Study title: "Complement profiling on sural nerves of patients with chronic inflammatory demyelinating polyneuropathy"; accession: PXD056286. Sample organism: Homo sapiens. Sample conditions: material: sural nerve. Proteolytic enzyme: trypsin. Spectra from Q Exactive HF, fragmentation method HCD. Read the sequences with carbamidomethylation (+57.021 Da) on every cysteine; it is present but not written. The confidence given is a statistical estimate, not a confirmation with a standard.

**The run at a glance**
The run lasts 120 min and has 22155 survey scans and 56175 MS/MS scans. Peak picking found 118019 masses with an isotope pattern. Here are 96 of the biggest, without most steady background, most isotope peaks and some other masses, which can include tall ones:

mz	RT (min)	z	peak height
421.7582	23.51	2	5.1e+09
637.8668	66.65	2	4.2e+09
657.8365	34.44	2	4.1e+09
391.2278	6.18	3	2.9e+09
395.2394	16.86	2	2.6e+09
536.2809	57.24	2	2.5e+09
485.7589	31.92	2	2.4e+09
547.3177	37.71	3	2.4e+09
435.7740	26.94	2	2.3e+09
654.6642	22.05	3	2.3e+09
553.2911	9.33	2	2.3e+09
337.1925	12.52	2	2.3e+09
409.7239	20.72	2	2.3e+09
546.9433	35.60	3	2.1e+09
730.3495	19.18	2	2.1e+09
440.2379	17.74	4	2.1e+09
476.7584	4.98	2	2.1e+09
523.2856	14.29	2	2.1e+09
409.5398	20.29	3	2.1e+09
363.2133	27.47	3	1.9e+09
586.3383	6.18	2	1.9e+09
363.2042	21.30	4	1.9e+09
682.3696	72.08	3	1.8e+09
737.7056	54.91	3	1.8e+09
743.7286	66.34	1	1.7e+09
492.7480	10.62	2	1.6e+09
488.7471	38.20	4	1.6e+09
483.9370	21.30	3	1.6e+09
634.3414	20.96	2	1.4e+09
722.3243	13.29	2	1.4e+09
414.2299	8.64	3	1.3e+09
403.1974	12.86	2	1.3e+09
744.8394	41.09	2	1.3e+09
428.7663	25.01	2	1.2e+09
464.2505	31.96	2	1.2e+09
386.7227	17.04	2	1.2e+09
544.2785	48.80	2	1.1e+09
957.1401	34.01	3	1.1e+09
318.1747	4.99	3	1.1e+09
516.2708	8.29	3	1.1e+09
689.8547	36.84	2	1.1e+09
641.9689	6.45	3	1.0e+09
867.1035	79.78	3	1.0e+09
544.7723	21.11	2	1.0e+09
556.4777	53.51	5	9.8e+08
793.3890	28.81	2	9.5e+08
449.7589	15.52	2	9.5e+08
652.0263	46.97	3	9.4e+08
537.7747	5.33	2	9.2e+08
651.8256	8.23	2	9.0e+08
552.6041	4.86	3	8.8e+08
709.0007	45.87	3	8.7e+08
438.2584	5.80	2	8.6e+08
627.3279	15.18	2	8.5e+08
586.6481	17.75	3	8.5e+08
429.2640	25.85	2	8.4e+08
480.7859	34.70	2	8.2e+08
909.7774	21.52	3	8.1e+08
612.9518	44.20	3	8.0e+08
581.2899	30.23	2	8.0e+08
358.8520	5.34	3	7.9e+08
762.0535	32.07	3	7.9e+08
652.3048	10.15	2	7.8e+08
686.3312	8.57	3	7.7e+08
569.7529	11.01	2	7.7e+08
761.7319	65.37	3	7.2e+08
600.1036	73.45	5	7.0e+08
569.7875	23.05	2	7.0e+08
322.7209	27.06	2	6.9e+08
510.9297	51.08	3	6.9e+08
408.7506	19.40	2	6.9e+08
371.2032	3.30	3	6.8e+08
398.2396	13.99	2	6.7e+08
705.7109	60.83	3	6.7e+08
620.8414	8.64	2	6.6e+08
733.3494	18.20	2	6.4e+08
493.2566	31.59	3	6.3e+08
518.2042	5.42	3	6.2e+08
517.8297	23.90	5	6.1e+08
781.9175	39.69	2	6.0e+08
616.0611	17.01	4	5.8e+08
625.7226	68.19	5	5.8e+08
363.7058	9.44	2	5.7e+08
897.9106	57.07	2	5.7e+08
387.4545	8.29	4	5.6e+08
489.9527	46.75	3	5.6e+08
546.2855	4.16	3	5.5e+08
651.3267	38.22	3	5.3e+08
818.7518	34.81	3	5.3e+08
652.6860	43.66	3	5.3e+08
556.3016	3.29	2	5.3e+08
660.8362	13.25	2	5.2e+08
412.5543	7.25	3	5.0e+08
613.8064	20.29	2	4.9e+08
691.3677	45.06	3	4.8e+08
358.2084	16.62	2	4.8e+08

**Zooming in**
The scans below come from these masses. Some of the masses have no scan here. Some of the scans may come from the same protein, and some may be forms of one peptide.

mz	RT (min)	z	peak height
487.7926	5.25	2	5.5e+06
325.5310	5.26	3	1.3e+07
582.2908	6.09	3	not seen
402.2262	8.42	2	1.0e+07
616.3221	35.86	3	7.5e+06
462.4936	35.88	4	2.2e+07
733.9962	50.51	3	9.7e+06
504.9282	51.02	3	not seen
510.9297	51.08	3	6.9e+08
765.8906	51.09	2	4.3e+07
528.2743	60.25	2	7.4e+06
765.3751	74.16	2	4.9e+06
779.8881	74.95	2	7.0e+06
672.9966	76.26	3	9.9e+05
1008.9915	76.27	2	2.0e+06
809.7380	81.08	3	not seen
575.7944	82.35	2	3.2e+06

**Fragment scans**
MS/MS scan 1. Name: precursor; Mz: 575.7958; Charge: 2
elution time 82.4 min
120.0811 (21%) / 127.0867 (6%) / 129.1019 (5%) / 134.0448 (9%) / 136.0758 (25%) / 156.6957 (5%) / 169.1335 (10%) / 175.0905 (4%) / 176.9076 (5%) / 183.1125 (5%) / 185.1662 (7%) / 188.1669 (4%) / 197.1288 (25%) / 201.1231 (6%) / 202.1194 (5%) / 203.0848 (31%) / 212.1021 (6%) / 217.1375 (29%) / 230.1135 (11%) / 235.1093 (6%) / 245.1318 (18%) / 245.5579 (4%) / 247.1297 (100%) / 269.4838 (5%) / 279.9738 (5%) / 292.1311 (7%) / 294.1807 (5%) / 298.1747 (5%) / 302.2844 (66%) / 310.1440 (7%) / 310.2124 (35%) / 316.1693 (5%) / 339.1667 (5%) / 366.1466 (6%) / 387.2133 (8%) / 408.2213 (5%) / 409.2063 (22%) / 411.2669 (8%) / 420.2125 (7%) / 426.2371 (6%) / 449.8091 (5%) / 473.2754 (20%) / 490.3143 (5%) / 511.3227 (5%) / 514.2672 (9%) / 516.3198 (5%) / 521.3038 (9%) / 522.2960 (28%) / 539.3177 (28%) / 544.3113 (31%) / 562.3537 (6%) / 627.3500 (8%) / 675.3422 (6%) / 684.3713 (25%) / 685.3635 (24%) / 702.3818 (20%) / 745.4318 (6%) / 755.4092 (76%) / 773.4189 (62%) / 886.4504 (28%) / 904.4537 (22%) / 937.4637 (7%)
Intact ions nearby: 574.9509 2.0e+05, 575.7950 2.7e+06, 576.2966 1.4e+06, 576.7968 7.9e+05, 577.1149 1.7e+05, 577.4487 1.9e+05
Likeliest peptide: QTPVLYAMLD
Est. probability: 99%
Marked peaks:
ion	m/z
y(1)	134.0448
immonium Y	136.0758
int PV-CO	169.1335
int AM-CO	175.0905
int PV	197.1288
a(2)	202.1194
int AM	203.0848
b(2)-H2O	212.1021
int ML-CO	217.1375
b(2)	230.1135
int YA	235.1093
int ML	245.1318
y(2)	247.1297
int TPV	298.1747
int PVL	310.2124
int AML	316.1693
int YAM	366.1466
b(4)-H2O	408.2213
b(4)-NH3	409.2063
b(4)	426.2371
int PVLY	473.2754
a(5)	511.3227
b(5)-H2O	521.3038
b(5)-NH3	522.2960
b(5)	539.3177
int PVLYA	544.3113
b(6)-H2O	684.3713
b(6)	702.3818
b(7)-H2O	755.4092
b(7)	773.4189
b(8)-H2O	886.4504
b(8)	904.4537

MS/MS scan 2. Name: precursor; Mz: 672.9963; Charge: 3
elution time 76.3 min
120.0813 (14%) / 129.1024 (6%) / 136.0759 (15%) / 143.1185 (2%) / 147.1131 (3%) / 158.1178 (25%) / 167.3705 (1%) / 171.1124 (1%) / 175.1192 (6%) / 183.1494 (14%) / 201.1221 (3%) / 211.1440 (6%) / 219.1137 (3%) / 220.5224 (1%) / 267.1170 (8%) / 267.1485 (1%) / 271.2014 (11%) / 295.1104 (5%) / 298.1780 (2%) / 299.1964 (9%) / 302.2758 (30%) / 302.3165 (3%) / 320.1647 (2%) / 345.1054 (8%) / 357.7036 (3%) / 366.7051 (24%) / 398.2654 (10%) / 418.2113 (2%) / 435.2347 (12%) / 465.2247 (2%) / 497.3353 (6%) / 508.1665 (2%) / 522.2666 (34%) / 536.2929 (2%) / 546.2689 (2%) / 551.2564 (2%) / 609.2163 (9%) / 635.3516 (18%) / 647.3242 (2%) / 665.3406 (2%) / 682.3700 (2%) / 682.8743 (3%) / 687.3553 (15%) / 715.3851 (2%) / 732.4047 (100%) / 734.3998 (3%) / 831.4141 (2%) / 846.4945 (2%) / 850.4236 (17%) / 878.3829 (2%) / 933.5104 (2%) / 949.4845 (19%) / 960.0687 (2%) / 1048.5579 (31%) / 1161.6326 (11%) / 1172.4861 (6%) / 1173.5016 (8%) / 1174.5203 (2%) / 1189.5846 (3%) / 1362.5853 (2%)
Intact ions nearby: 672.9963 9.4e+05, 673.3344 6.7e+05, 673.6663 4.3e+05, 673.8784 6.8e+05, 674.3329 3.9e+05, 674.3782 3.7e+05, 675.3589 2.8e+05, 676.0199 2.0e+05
Likeliest peptide: YMIGVTYGGDDIPLSPYR
Est. probability: 99%
Marked peaks:
ion	m/z
immonium Y	136.0759
int IG-CO	143.1185
int IG	171.1124
y(1)	175.1192
int IP-CO	183.1494
int VT	201.1221
int IP	211.1440
a(2)	267.1170
b(2)	295.1104
int PLS	298.1780
int GGDD	345.1054
y(6)-H2O^2	357.7036
y(6)^2	366.7051
y(3)-NH3	418.2113
y(3)	435.2347
y(4)	522.2666
b(5)-H2O	546.2689
y(5)	635.3516
b(6)-H2O	647.3242
y(6)	732.4047
b(11)	1172.4861
y(11)	1189.5846

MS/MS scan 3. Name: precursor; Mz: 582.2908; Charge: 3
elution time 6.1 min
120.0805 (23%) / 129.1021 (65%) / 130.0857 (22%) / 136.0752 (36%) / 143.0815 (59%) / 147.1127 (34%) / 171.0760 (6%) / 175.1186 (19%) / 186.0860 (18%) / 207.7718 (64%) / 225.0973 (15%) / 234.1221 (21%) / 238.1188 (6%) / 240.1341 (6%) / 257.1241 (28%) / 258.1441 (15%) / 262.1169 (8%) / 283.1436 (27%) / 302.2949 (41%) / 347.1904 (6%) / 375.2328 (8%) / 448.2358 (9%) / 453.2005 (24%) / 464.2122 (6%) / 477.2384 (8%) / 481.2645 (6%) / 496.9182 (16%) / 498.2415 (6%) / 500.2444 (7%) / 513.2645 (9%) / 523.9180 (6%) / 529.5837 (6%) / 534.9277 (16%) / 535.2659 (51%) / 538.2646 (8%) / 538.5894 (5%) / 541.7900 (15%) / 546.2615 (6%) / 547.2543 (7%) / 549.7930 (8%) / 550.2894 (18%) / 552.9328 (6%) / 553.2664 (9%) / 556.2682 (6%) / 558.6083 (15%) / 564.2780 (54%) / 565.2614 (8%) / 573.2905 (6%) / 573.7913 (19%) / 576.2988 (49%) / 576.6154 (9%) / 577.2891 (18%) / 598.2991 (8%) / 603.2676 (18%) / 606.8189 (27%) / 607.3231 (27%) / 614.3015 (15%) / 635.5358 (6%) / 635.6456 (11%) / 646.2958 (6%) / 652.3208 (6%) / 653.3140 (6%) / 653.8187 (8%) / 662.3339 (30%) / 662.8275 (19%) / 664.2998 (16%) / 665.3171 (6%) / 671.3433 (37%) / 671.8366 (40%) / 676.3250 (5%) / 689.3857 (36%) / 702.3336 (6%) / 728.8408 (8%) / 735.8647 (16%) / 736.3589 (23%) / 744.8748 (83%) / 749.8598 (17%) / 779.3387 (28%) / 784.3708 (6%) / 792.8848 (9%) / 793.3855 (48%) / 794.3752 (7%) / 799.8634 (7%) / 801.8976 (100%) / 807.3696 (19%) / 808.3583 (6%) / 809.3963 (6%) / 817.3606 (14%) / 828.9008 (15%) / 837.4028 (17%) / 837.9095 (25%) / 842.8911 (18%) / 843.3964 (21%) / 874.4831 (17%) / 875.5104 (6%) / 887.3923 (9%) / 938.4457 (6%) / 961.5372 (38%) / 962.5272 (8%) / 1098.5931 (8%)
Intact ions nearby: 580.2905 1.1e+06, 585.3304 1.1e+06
Likeliest peptide: AANFENHSGKLGATAEK
Est. probability: 99%
Marked peaks:
ion	m/z
immonium F	120.0805
y(1)-H2O	129.1021
y(1)-NH3	130.0857
b(2)	143.0815
y(1)	147.1127
int AN	186.0860
int HS	225.0973
int NF-CO	234.1221
b(3)	257.1241
y(2)-H2O	258.1441
int NF	262.1169
y(3)	347.1904
y(4)	448.2358
y(10)^2	481.2645
y(14)^3	496.9182
y(11)^2	549.7930
y(16)^3	558.6083
y(6)	576.2988
p-NH3^3	576.6154
y(12)-NH3^2	598.2991
y(12)^2	606.8189
y(12)^2 13C	607.3231
y(13)-H2O^2	662.3339
y(13)-NH3^2	662.8275
y(13)^2	671.3433
y(7)	689.3857
y(14)-H2O^2	735.8647
y(14)-NH3^2	736.3589
y(14)^2	744.8748
y(15)-H2O^2	792.8848
y(15)-NH3^2	793.3855
y(15)^2	801.8976
y(16)-NH3^2	828.9008
y(16)^2	837.4028
y(16)^2 13C	837.9095
y(9)	874.4831
y(10)	961.5372
y(11)	1098.5931

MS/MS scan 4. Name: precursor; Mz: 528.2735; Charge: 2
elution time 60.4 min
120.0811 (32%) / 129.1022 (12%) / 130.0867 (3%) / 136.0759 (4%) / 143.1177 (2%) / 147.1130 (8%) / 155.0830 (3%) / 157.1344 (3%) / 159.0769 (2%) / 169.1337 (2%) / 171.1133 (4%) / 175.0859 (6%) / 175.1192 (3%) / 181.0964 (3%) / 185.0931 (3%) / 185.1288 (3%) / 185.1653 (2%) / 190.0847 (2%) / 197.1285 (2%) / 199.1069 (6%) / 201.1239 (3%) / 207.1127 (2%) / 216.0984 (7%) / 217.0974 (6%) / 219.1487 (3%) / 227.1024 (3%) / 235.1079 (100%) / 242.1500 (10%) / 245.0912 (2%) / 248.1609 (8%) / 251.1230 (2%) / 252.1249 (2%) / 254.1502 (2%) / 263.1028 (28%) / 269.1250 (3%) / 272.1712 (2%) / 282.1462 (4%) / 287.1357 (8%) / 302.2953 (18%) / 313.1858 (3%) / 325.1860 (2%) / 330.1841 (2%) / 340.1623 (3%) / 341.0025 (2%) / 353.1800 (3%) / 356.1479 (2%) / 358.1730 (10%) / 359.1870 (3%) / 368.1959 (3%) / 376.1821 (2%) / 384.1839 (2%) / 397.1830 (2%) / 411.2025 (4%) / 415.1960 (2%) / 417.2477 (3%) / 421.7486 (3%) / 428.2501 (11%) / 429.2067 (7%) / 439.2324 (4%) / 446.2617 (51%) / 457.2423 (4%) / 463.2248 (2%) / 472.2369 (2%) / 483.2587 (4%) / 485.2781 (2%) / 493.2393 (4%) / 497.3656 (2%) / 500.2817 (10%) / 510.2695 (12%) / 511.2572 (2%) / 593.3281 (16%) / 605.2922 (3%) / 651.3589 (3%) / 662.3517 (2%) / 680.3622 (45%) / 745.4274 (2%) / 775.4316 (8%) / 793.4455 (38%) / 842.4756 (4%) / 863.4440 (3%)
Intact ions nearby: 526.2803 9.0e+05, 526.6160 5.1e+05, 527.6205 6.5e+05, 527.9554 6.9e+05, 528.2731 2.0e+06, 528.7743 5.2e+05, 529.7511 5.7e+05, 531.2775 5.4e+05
Likeliest peptide: DFLRYWR
Est. probability: 25%
Close rivals: DFLYRWR (5%)
Marked peaks, taking the likeliest candidate:
ion	m/z
immonium F	120.0811
immonium Y	136.0759
y(1)	175.1192
a(2)	235.1079
b(2)-H2O	245.0912
b(2)	263.1028
b(3)-H2O	358.1730
b(3)	376.1821
y(4)-H2O	662.3517
y(4)	680.3622
y(5)	793.4455

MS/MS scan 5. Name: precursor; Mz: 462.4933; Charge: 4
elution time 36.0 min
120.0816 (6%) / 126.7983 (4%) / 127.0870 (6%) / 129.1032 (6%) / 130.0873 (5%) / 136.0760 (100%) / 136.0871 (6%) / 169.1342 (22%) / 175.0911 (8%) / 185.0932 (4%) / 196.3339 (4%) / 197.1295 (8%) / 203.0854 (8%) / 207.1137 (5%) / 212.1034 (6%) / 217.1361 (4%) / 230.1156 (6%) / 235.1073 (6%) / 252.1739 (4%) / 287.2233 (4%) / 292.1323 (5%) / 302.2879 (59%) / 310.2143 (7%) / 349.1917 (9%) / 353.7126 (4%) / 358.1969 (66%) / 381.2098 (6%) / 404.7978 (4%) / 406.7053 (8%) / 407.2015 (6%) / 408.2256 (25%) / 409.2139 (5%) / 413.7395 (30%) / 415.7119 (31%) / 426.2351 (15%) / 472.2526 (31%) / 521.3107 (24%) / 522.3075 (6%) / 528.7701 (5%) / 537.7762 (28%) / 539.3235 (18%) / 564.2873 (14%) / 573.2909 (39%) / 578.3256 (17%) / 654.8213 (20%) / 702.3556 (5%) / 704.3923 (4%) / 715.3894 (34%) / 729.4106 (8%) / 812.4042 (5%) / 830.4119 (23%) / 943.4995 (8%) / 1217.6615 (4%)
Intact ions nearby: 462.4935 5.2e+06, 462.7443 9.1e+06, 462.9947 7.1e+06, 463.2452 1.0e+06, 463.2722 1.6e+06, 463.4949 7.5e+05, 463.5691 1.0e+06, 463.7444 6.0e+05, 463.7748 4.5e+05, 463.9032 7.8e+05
Against scan 1, this peptide measures about 696.37 Da heavier. Recurring here: that scan's b(2), b(4) and b(5). Moved by the same mass: scan 1's y(1) to 830.4119 (y(7) here), y(2) to 943.4995 (y(8) here).
Likeliest peptide: QTPVLYAMLDHSRSTK
Est. probability: 99%
Marked peaks:
ion	m/z
y(1)-H2O	129.1032
y(1)-NH3	130.0873
immonium Y	136.0760
int PV-CO	169.1342
int AM-CO	175.0911
int PV	197.1295
int AM	203.0854
int YA-CO	207.1137
b(2)-H2O	212.1034
b(2)	230.1156
int YA	235.1073
int PVL	310.2143
y(6)-H2O^2	349.1917
y(6)^2	358.1969
y(7)-H2O^2	406.7053
y(7)-NH3^2	407.2015
b(4)-H2O	408.2256
b(4)-NH3	409.2139
y(7)^2	415.7119
b(4)	426.2351
y(8)^2	472.2526
b(5)-H2O	521.3107
y(9)-H2O^2	528.7701
y(9)^2	537.7762
b(5)	539.3235
y(10)-H2O^2	564.2873
y(10)^2	573.2909
y(5)	578.3256
y(11)^2	654.8213
y(12)-H2O^2	702.3556
y(6)	715.3894
y(7)-H2O	812.4042
y(7)	830.4119
y(8)	943.4995

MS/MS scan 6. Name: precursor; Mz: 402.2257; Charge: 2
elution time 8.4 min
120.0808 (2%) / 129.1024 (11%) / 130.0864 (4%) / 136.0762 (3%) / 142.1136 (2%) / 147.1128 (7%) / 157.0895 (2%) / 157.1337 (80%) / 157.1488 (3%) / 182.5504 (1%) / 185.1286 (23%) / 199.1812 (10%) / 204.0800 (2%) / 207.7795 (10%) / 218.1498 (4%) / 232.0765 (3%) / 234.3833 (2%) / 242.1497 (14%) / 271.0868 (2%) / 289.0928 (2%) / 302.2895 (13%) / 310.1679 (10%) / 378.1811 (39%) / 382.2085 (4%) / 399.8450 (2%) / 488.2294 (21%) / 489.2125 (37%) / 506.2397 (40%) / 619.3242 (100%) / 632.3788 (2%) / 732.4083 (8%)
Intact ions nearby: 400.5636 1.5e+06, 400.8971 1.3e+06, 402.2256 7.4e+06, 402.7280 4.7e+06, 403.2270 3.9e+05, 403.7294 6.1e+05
Likeliest peptide: ALIQCAK
Est. probability: 99%
Marked peaks:
ion	m/z
y(1)-H2O	129.1024
y(1)-NH3	130.0864
y(1)	147.1128
a(2)	157.1337
b(2)	185.1286
int CA-CO	204.0800
y(2)	218.1498
int CA	232.0765
int IQ	242.1497
y(5)^2	310.1679
y(3)	378.1811
y(4)-H2O	488.2294
y(4)-NH3	489.2125
y(4)	506.2397
y(5)	619.3242
y(6)	732.4083

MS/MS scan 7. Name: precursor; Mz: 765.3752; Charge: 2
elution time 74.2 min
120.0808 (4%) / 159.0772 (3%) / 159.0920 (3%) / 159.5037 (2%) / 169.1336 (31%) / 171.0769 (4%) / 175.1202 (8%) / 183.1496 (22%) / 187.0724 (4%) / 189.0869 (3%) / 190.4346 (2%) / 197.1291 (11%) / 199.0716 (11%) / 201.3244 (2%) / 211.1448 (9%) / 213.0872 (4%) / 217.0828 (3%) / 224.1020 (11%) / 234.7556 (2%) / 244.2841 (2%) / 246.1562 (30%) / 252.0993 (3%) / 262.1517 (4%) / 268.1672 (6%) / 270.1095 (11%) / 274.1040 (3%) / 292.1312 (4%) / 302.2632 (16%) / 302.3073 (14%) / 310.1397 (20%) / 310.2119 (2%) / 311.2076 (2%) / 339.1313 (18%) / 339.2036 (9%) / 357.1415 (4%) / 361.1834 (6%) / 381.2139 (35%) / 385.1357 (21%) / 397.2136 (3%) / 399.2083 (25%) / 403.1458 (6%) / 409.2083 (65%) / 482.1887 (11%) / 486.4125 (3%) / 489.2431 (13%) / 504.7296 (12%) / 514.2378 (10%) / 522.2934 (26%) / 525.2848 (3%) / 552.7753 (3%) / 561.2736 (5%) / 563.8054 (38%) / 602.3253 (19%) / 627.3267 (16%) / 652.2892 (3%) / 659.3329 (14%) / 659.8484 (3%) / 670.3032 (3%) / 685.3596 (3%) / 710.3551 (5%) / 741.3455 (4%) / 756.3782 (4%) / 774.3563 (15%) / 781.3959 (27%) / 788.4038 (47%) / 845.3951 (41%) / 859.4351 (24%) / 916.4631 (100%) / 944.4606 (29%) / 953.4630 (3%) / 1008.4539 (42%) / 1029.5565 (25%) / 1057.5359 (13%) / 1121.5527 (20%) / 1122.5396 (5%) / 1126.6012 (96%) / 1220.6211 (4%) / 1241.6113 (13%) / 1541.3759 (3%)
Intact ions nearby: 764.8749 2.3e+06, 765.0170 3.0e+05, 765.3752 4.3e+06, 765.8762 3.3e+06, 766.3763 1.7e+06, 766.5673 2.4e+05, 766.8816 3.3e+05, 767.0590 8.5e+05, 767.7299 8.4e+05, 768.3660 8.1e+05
Likeliest peptide: [Gln->pyro-Glu]-QTPVLYAM[Oxidation]LDHSR
Est. probability: 99%
Marked peaks:
ion	m/z
y(1)	175.1202
b(2)	213.0872
y(2)	262.1517
b(3)-H2O	292.1312
b(3)	310.1397
int PVL	310.2119
a(4)	381.2139
y(3)	399.2083
b(4)	409.2083
y(8)^2	504.7296
y(4)	514.2378
b(5)	522.2934
y(9)^2	561.2736
y(5)	627.3267
y(11)^2	659.3329
b(6)	685.3596
y(6)-CH4SO	710.3551
b(7)	756.3782
y(6)	774.3563
y(7)-CH4SO	781.3959
y(7)	845.3951
y(8)-CH4SO	944.4606
y(8)	1008.4539
y(9)	1121.5527
y(10)	1220.6211

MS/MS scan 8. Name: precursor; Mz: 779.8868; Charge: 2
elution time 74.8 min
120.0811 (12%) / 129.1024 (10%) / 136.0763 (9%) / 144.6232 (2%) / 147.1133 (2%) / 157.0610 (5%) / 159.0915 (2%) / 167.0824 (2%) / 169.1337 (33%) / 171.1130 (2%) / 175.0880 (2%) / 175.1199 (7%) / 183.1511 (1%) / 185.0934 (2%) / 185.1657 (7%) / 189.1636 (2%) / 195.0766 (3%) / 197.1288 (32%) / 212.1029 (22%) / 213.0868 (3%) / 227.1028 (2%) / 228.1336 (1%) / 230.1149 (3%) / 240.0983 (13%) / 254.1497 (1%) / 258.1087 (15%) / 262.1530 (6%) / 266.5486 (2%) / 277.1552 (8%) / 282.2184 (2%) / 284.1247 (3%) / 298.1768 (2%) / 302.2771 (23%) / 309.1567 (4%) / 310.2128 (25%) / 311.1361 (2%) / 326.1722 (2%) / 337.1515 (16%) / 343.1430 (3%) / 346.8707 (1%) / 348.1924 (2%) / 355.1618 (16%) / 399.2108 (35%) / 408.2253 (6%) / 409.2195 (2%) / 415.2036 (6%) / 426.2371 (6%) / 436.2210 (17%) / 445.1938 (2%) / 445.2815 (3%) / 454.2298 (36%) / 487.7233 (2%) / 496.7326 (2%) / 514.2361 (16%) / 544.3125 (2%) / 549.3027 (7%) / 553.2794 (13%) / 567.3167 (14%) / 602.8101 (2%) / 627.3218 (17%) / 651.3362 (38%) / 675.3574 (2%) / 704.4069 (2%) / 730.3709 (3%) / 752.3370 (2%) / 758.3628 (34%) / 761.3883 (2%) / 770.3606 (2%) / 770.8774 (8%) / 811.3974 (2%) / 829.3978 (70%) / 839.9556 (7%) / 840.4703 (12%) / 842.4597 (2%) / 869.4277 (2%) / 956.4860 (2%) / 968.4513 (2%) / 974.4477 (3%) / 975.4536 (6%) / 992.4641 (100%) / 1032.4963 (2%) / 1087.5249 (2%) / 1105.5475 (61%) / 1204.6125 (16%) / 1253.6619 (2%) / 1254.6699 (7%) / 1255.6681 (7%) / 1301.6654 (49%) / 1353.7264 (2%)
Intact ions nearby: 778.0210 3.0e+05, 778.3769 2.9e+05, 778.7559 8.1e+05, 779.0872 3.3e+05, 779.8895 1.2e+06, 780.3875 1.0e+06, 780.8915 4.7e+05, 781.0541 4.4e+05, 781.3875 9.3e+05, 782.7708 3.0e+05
Relative to scan 7, the neutral mass is about 29.02 Da heavier. The peaks in common include scan 7's y(1), y(2), y(3), y(4) and y(5).
Likeliest peptide: [Formyl]-QTPVLYAMLDHSR
Est. probability: 90%
Marked peaks:
ion	m/z
immonium Y	136.0763
b(1)	157.0610
int PV-CO	169.1337
y(1)	175.1199
int PV	197.1288
a(2)	230.1149
b(2)-H2O	240.0983
b(2)	258.1087
y(2)	262.1530
int LY	277.1552
int TPV	298.1768
int PVL	310.2128
b(3)-H2O	337.1515
int LYA	348.1924
b(3)	355.1618
y(3)	399.2108
y(7)^2	415.2036
a(4)	426.2371
b(4)-H2O	436.2210
b(4)	454.2298
y(8)-H2O^2	487.7233
y(8)^2	496.7326
y(4)	514.2361
int PVLYA	544.3125
b(5)-H2O	549.3027
y(9)^2	553.2794
b(5)	567.3167
y(10)^2	602.8101
y(5)	627.3218
y(11)^2	651.3362
int PVLYAM	675.3574
b(6)	730.3709
y(6)	758.3628
p-H2O^2	770.8774
y(7)-H2O	811.3974
y(7)	829.3978
y(8)-H2O	974.4477
y(8)	992.4641
y(9)-H2O	1087.5249
y(9)	1105.5475
y(10)	1204.6125
y(11)	1301.6654

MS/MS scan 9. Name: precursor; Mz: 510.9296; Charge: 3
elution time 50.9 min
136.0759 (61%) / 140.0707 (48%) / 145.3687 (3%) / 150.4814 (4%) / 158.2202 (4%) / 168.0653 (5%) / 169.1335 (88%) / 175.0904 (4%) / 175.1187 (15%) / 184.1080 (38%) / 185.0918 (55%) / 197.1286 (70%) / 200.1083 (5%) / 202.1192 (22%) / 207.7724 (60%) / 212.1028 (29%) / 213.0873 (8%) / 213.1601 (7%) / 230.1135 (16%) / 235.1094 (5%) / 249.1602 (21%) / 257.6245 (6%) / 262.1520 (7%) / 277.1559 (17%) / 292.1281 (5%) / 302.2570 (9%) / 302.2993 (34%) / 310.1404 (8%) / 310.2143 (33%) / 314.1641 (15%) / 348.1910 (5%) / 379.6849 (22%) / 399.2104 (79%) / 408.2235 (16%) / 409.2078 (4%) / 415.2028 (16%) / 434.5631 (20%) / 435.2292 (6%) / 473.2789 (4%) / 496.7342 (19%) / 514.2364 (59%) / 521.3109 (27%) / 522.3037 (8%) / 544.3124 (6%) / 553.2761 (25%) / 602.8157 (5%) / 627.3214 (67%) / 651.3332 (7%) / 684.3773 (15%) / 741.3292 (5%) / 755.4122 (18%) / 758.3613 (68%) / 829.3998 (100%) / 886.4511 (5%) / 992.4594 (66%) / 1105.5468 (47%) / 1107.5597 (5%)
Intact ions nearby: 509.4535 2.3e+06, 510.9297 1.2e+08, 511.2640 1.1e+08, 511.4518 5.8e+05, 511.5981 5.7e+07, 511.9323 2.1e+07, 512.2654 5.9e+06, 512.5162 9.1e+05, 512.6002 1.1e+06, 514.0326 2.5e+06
Against scan 8, the neutral mass is about 27.99 Da lighter. Shared peaks include that scan's y(7), y(7)^2, y(8), y(8)^2, y(9), y(9)^2, y(10)^2 and y(11)^2. Shifted by that mass: that scan's b(2) to 230.1135.
Likeliest peptide: QTPVLYAMLDHSR
Est. probability: 99%
Marked peaks:
ion	m/z
immonium Y	136.0759
int PV-CO	169.1335
y(1)	175.1187
int PV	197.1286
y(3)^2	200.1083
a(2)	202.1192
b(2)-H2O	212.1028
b(2)-NH3	213.0873
int VL	213.1601
b(2)	230.1135
int YA	235.1094
int LY-CO	249.1602
y(4)^2	257.6245
y(2)	262.1520
int LY	277.1559
b(3)-NH3	310.1404
int PVL	310.2143
y(5)^2	314.1641
int LYA	348.1910
y(6)^2	379.6849
y(3)	399.2104
b(4)-H2O	408.2235
b(4)-NH3	409.2078
y(7)^2	415.2028
y(11)^3	434.5631
int PVLY	473.2789
y(8)^2	496.7342
y(4)	514.2364
b(5)-H2O	521.3109
int PVLYA	544.3124
y(9)^2	553.2761
y(10)^2	602.8157
y(5)	627.3214
y(11)^2	651.3332
b(6)-H2O	684.3773
y(6)-NH3	741.3292
b(7)-H2O	755.4122
y(6)	758.3613
y(7)	829.3998
b(8)-H2O	886.4511
y(8)	992.4594
y(9)	1105.5468

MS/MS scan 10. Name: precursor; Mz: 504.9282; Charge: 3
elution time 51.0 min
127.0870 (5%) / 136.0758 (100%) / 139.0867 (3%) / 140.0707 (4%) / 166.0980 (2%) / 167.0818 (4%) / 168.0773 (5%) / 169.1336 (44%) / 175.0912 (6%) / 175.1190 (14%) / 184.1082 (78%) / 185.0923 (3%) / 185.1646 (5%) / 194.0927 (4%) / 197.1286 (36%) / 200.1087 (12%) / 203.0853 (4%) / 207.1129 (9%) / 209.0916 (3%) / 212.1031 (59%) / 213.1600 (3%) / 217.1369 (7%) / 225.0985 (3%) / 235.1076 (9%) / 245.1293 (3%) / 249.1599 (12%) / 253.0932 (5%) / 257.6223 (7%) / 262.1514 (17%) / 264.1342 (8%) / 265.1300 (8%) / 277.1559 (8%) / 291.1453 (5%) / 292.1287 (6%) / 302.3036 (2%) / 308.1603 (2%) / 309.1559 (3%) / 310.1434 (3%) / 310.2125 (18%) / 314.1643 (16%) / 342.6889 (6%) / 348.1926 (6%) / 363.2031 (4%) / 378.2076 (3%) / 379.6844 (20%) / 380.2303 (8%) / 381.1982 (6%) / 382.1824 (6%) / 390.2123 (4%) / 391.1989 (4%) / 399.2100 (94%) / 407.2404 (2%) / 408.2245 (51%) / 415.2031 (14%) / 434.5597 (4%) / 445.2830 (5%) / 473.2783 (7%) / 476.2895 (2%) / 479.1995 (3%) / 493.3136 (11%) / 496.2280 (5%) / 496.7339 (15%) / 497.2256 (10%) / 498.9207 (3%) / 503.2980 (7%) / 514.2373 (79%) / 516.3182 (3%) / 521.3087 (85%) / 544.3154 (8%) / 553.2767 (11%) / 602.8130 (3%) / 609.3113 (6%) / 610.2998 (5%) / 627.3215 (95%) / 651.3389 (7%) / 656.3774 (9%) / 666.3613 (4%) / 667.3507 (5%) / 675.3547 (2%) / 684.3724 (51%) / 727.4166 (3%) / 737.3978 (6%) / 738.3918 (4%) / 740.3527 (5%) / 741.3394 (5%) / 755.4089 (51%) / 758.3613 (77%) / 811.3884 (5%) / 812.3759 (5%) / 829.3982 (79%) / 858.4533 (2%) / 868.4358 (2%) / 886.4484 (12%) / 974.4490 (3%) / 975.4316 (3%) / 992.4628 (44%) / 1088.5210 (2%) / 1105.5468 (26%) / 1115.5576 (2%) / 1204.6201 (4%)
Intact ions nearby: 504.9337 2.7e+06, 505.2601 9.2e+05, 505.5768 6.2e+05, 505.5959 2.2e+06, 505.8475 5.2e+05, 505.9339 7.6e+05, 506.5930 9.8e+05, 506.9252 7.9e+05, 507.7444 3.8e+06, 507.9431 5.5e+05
Compared with scan 9, this peptide measures about 18.00 Da lighter. Recurring here: that scan's y(7)^2, y(8), y(8)^2, y(9), y(9)^2, y(10)^2, y(11)^2 and y(11)^3. Moved by the same mass: scan 9's b(2) to 212.1031.
Likeliest peptide: QT[Dehydrated]PVLYAMLDHSR
Est. probability: 90%
Marked peaks:
ion	m/z
immonium Y	136.0758
int PV-CO	169.1336
int AM-CO	175.0912
y(1)	175.1190
a(2)	184.1082
int VL-CO	185.1646
b(2)-H2O	194.0927
int PV	197.1286
y(3)^2	200.1087
int AM	203.0853
int YA-CO	207.1129
b(2)	212.1031
int VL	213.1600
int HS	225.0985
int YA	235.1076
int LY-CO	249.1599
int DH	253.0932
y(4)^2	257.6223
y(2)	262.1514
int LY	277.1559
b(3)-H2O	291.1453
b(3)-NH3	292.1287
b(3)	309.1559
int PVL	310.2125
y(5)^2	314.1643
int LYA	348.1926
y(6)^2	379.6844
a(4)	380.2303
y(3)-H2O	381.1982
y(3)-NH3	382.1824
b(4)-H2O	390.2123
b(4)-NH3	391.1989
y(3)	399.2100
b(4)	408.2245
y(7)^2	415.2031
y(11)^3	434.5597
int PVLY	473.2783
a(5)	493.3136
y(4)-H2O	496.2280
y(8)^2	496.7339
p-H2O^3	498.9207
b(5)-H2O	503.2980
y(4)	514.2373
b(5)	521.3087
int PVLYA	544.3154
y(9)^2	553.2767
y(10)^2	602.8130
y(5)-H2O	609.3113
y(5)-NH3	610.2998
y(5)	627.3215
y(11)^2	651.3389
a(6)	656.3774
b(6)-H2O	666.3613
b(6)-NH3	667.3507
int PVLYAM	675.3547
b(6)	684.3724
a(7)	727.4166
b(7)-H2O	737.3978
y(6)-H2O	740.3527
y(6)-NH3	741.3394
b(7)	755.4089
y(6)	758.3613
y(7)-H2O	811.3884
y(7)-NH3	812.3759
y(7)	829.3982
a(8)	858.4533
b(8)-H2O	868.4358
b(8)	886.4484
y(8)-H2O	974.4490
y(8)-NH3	975.4316
y(8)	992.4628
y(9)-NH3	1088.5210
y(9)	1105.5468
y(10)	1204.6201

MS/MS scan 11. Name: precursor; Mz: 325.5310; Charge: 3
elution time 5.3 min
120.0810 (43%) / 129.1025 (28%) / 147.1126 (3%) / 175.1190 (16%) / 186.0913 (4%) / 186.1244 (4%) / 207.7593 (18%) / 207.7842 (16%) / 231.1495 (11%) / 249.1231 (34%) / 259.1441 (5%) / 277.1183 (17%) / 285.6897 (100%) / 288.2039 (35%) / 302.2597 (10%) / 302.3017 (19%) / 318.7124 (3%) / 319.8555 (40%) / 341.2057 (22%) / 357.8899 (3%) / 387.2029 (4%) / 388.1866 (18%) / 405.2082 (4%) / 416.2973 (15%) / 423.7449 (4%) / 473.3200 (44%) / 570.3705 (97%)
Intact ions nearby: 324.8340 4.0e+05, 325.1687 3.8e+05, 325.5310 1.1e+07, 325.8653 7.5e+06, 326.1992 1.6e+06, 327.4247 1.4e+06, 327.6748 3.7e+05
Likeliest peptide: KFEPGKLR
Est. probability: 99%
Marked peaks:
ion	m/z
immonium F	120.0810
y(1)	175.1190
int GK	186.1244
int FE-CO	249.1231
b(2)-NH3	259.1441
int FE	277.1183
y(5)^2	285.6897
y(2)	288.2039
p-NH3^3	319.8555
y(6)-H2O^2	341.2057
b(3)-H2O	387.2029
b(3)-NH3	388.1866
b(3)	405.2082
y(3)	416.2973
y(7)^2	423.7449
y(4)	473.3200
y(5)	570.3705

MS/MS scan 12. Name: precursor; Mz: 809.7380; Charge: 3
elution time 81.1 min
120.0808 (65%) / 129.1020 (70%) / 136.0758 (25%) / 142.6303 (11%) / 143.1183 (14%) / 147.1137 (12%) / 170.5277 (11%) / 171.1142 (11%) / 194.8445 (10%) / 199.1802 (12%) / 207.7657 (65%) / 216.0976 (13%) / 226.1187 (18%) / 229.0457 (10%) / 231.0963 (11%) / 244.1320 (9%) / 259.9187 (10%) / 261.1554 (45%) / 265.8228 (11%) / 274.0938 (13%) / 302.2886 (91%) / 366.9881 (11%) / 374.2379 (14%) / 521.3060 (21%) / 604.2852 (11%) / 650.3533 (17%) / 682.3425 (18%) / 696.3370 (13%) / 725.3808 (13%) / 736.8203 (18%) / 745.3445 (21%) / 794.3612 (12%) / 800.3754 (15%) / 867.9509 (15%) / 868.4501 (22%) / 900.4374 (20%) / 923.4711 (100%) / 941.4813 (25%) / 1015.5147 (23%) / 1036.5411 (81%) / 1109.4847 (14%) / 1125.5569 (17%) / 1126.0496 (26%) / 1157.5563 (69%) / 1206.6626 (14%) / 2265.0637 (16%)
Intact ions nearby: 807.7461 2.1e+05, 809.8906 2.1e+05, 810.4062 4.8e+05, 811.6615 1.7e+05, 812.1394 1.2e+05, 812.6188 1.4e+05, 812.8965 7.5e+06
Likeliest peptide: IGNNFM[Oxidation]DGLKDGIILCEFINK
Est. probability: 99%
Marked peaks:
ion	m/z
immonium F	120.0808
y(1)-H2O	129.1020
a(2)	143.1183
y(1)	147.1137
b(2)	171.1142
y(2)-NH3	244.1320
y(2)	261.1554
y(3)	374.2379
y(4)	521.3060
y(5)	650.3533
b(13)^2	696.3370
y(12)^2	725.3808
y(15)^2	867.9509
y(15)^2 13C	868.4501
y(7)	923.4711
y(16)^2	941.4813
y(8)	1036.5411
y(20)^2	1157.5563
y(10)	1206.6626

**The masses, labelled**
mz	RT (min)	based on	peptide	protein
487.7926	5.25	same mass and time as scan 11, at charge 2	KFEPGKLR	CNN1
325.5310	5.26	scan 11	KFEPGKLR	CNN1
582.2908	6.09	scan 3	AANFENHSGKLGATAEK	VCL
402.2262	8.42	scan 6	ALIQCAK	VCL
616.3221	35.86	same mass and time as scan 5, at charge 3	QTPVLYAMLDHSRSTK	MPZ
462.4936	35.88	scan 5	QTPVLYAMLDHSRSTK	MPZ
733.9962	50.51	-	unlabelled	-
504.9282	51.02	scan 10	QT[Dehydrated]PVLYAMLDHSR	MPZ
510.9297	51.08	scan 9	QTPVLYAMLDHSR	MPZ
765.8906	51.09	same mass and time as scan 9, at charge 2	QTPVLYAMLDHSR	MPZ
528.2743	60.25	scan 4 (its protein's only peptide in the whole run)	DFLRYWR (only a guess)	SPTLC2, if the peptide is right (rests on one peptide)
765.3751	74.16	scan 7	[Gln->pyro-Glu]-QTPVLYAM[Oxidation]LDHSR	MPZ
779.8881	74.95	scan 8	[Formyl]-QTPVLYAMLDHSR	MPZ
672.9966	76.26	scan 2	YMIGVTYGGDDIPLSPYR	FLNB
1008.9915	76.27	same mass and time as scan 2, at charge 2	YMIGVTYGGDDIPLSPYR	FLNB
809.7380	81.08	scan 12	IGNNFM[Oxidation]DGLKDGIILCEFINK	CNN1
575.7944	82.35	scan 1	QTPVLYAMLD	MPZ

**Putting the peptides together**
- Scans 1, 5, 7, 8, 9 and 10: 3 peptides of Myelin protein P0 (MPZ, P25189). These scans cover residues 215-230 of its 248 residues.
- Scans 3 and 6: 2 peptides of Vinculin (VCL, P18206). These scans cover residues 630-646 and 1014-1020 of its 1134 residues.
- Scans 11 and 12: 2 peptides of Calponin-1 (CNN1, P51911). These scans cover residues 46-66 and 151-158 of its 297 residues.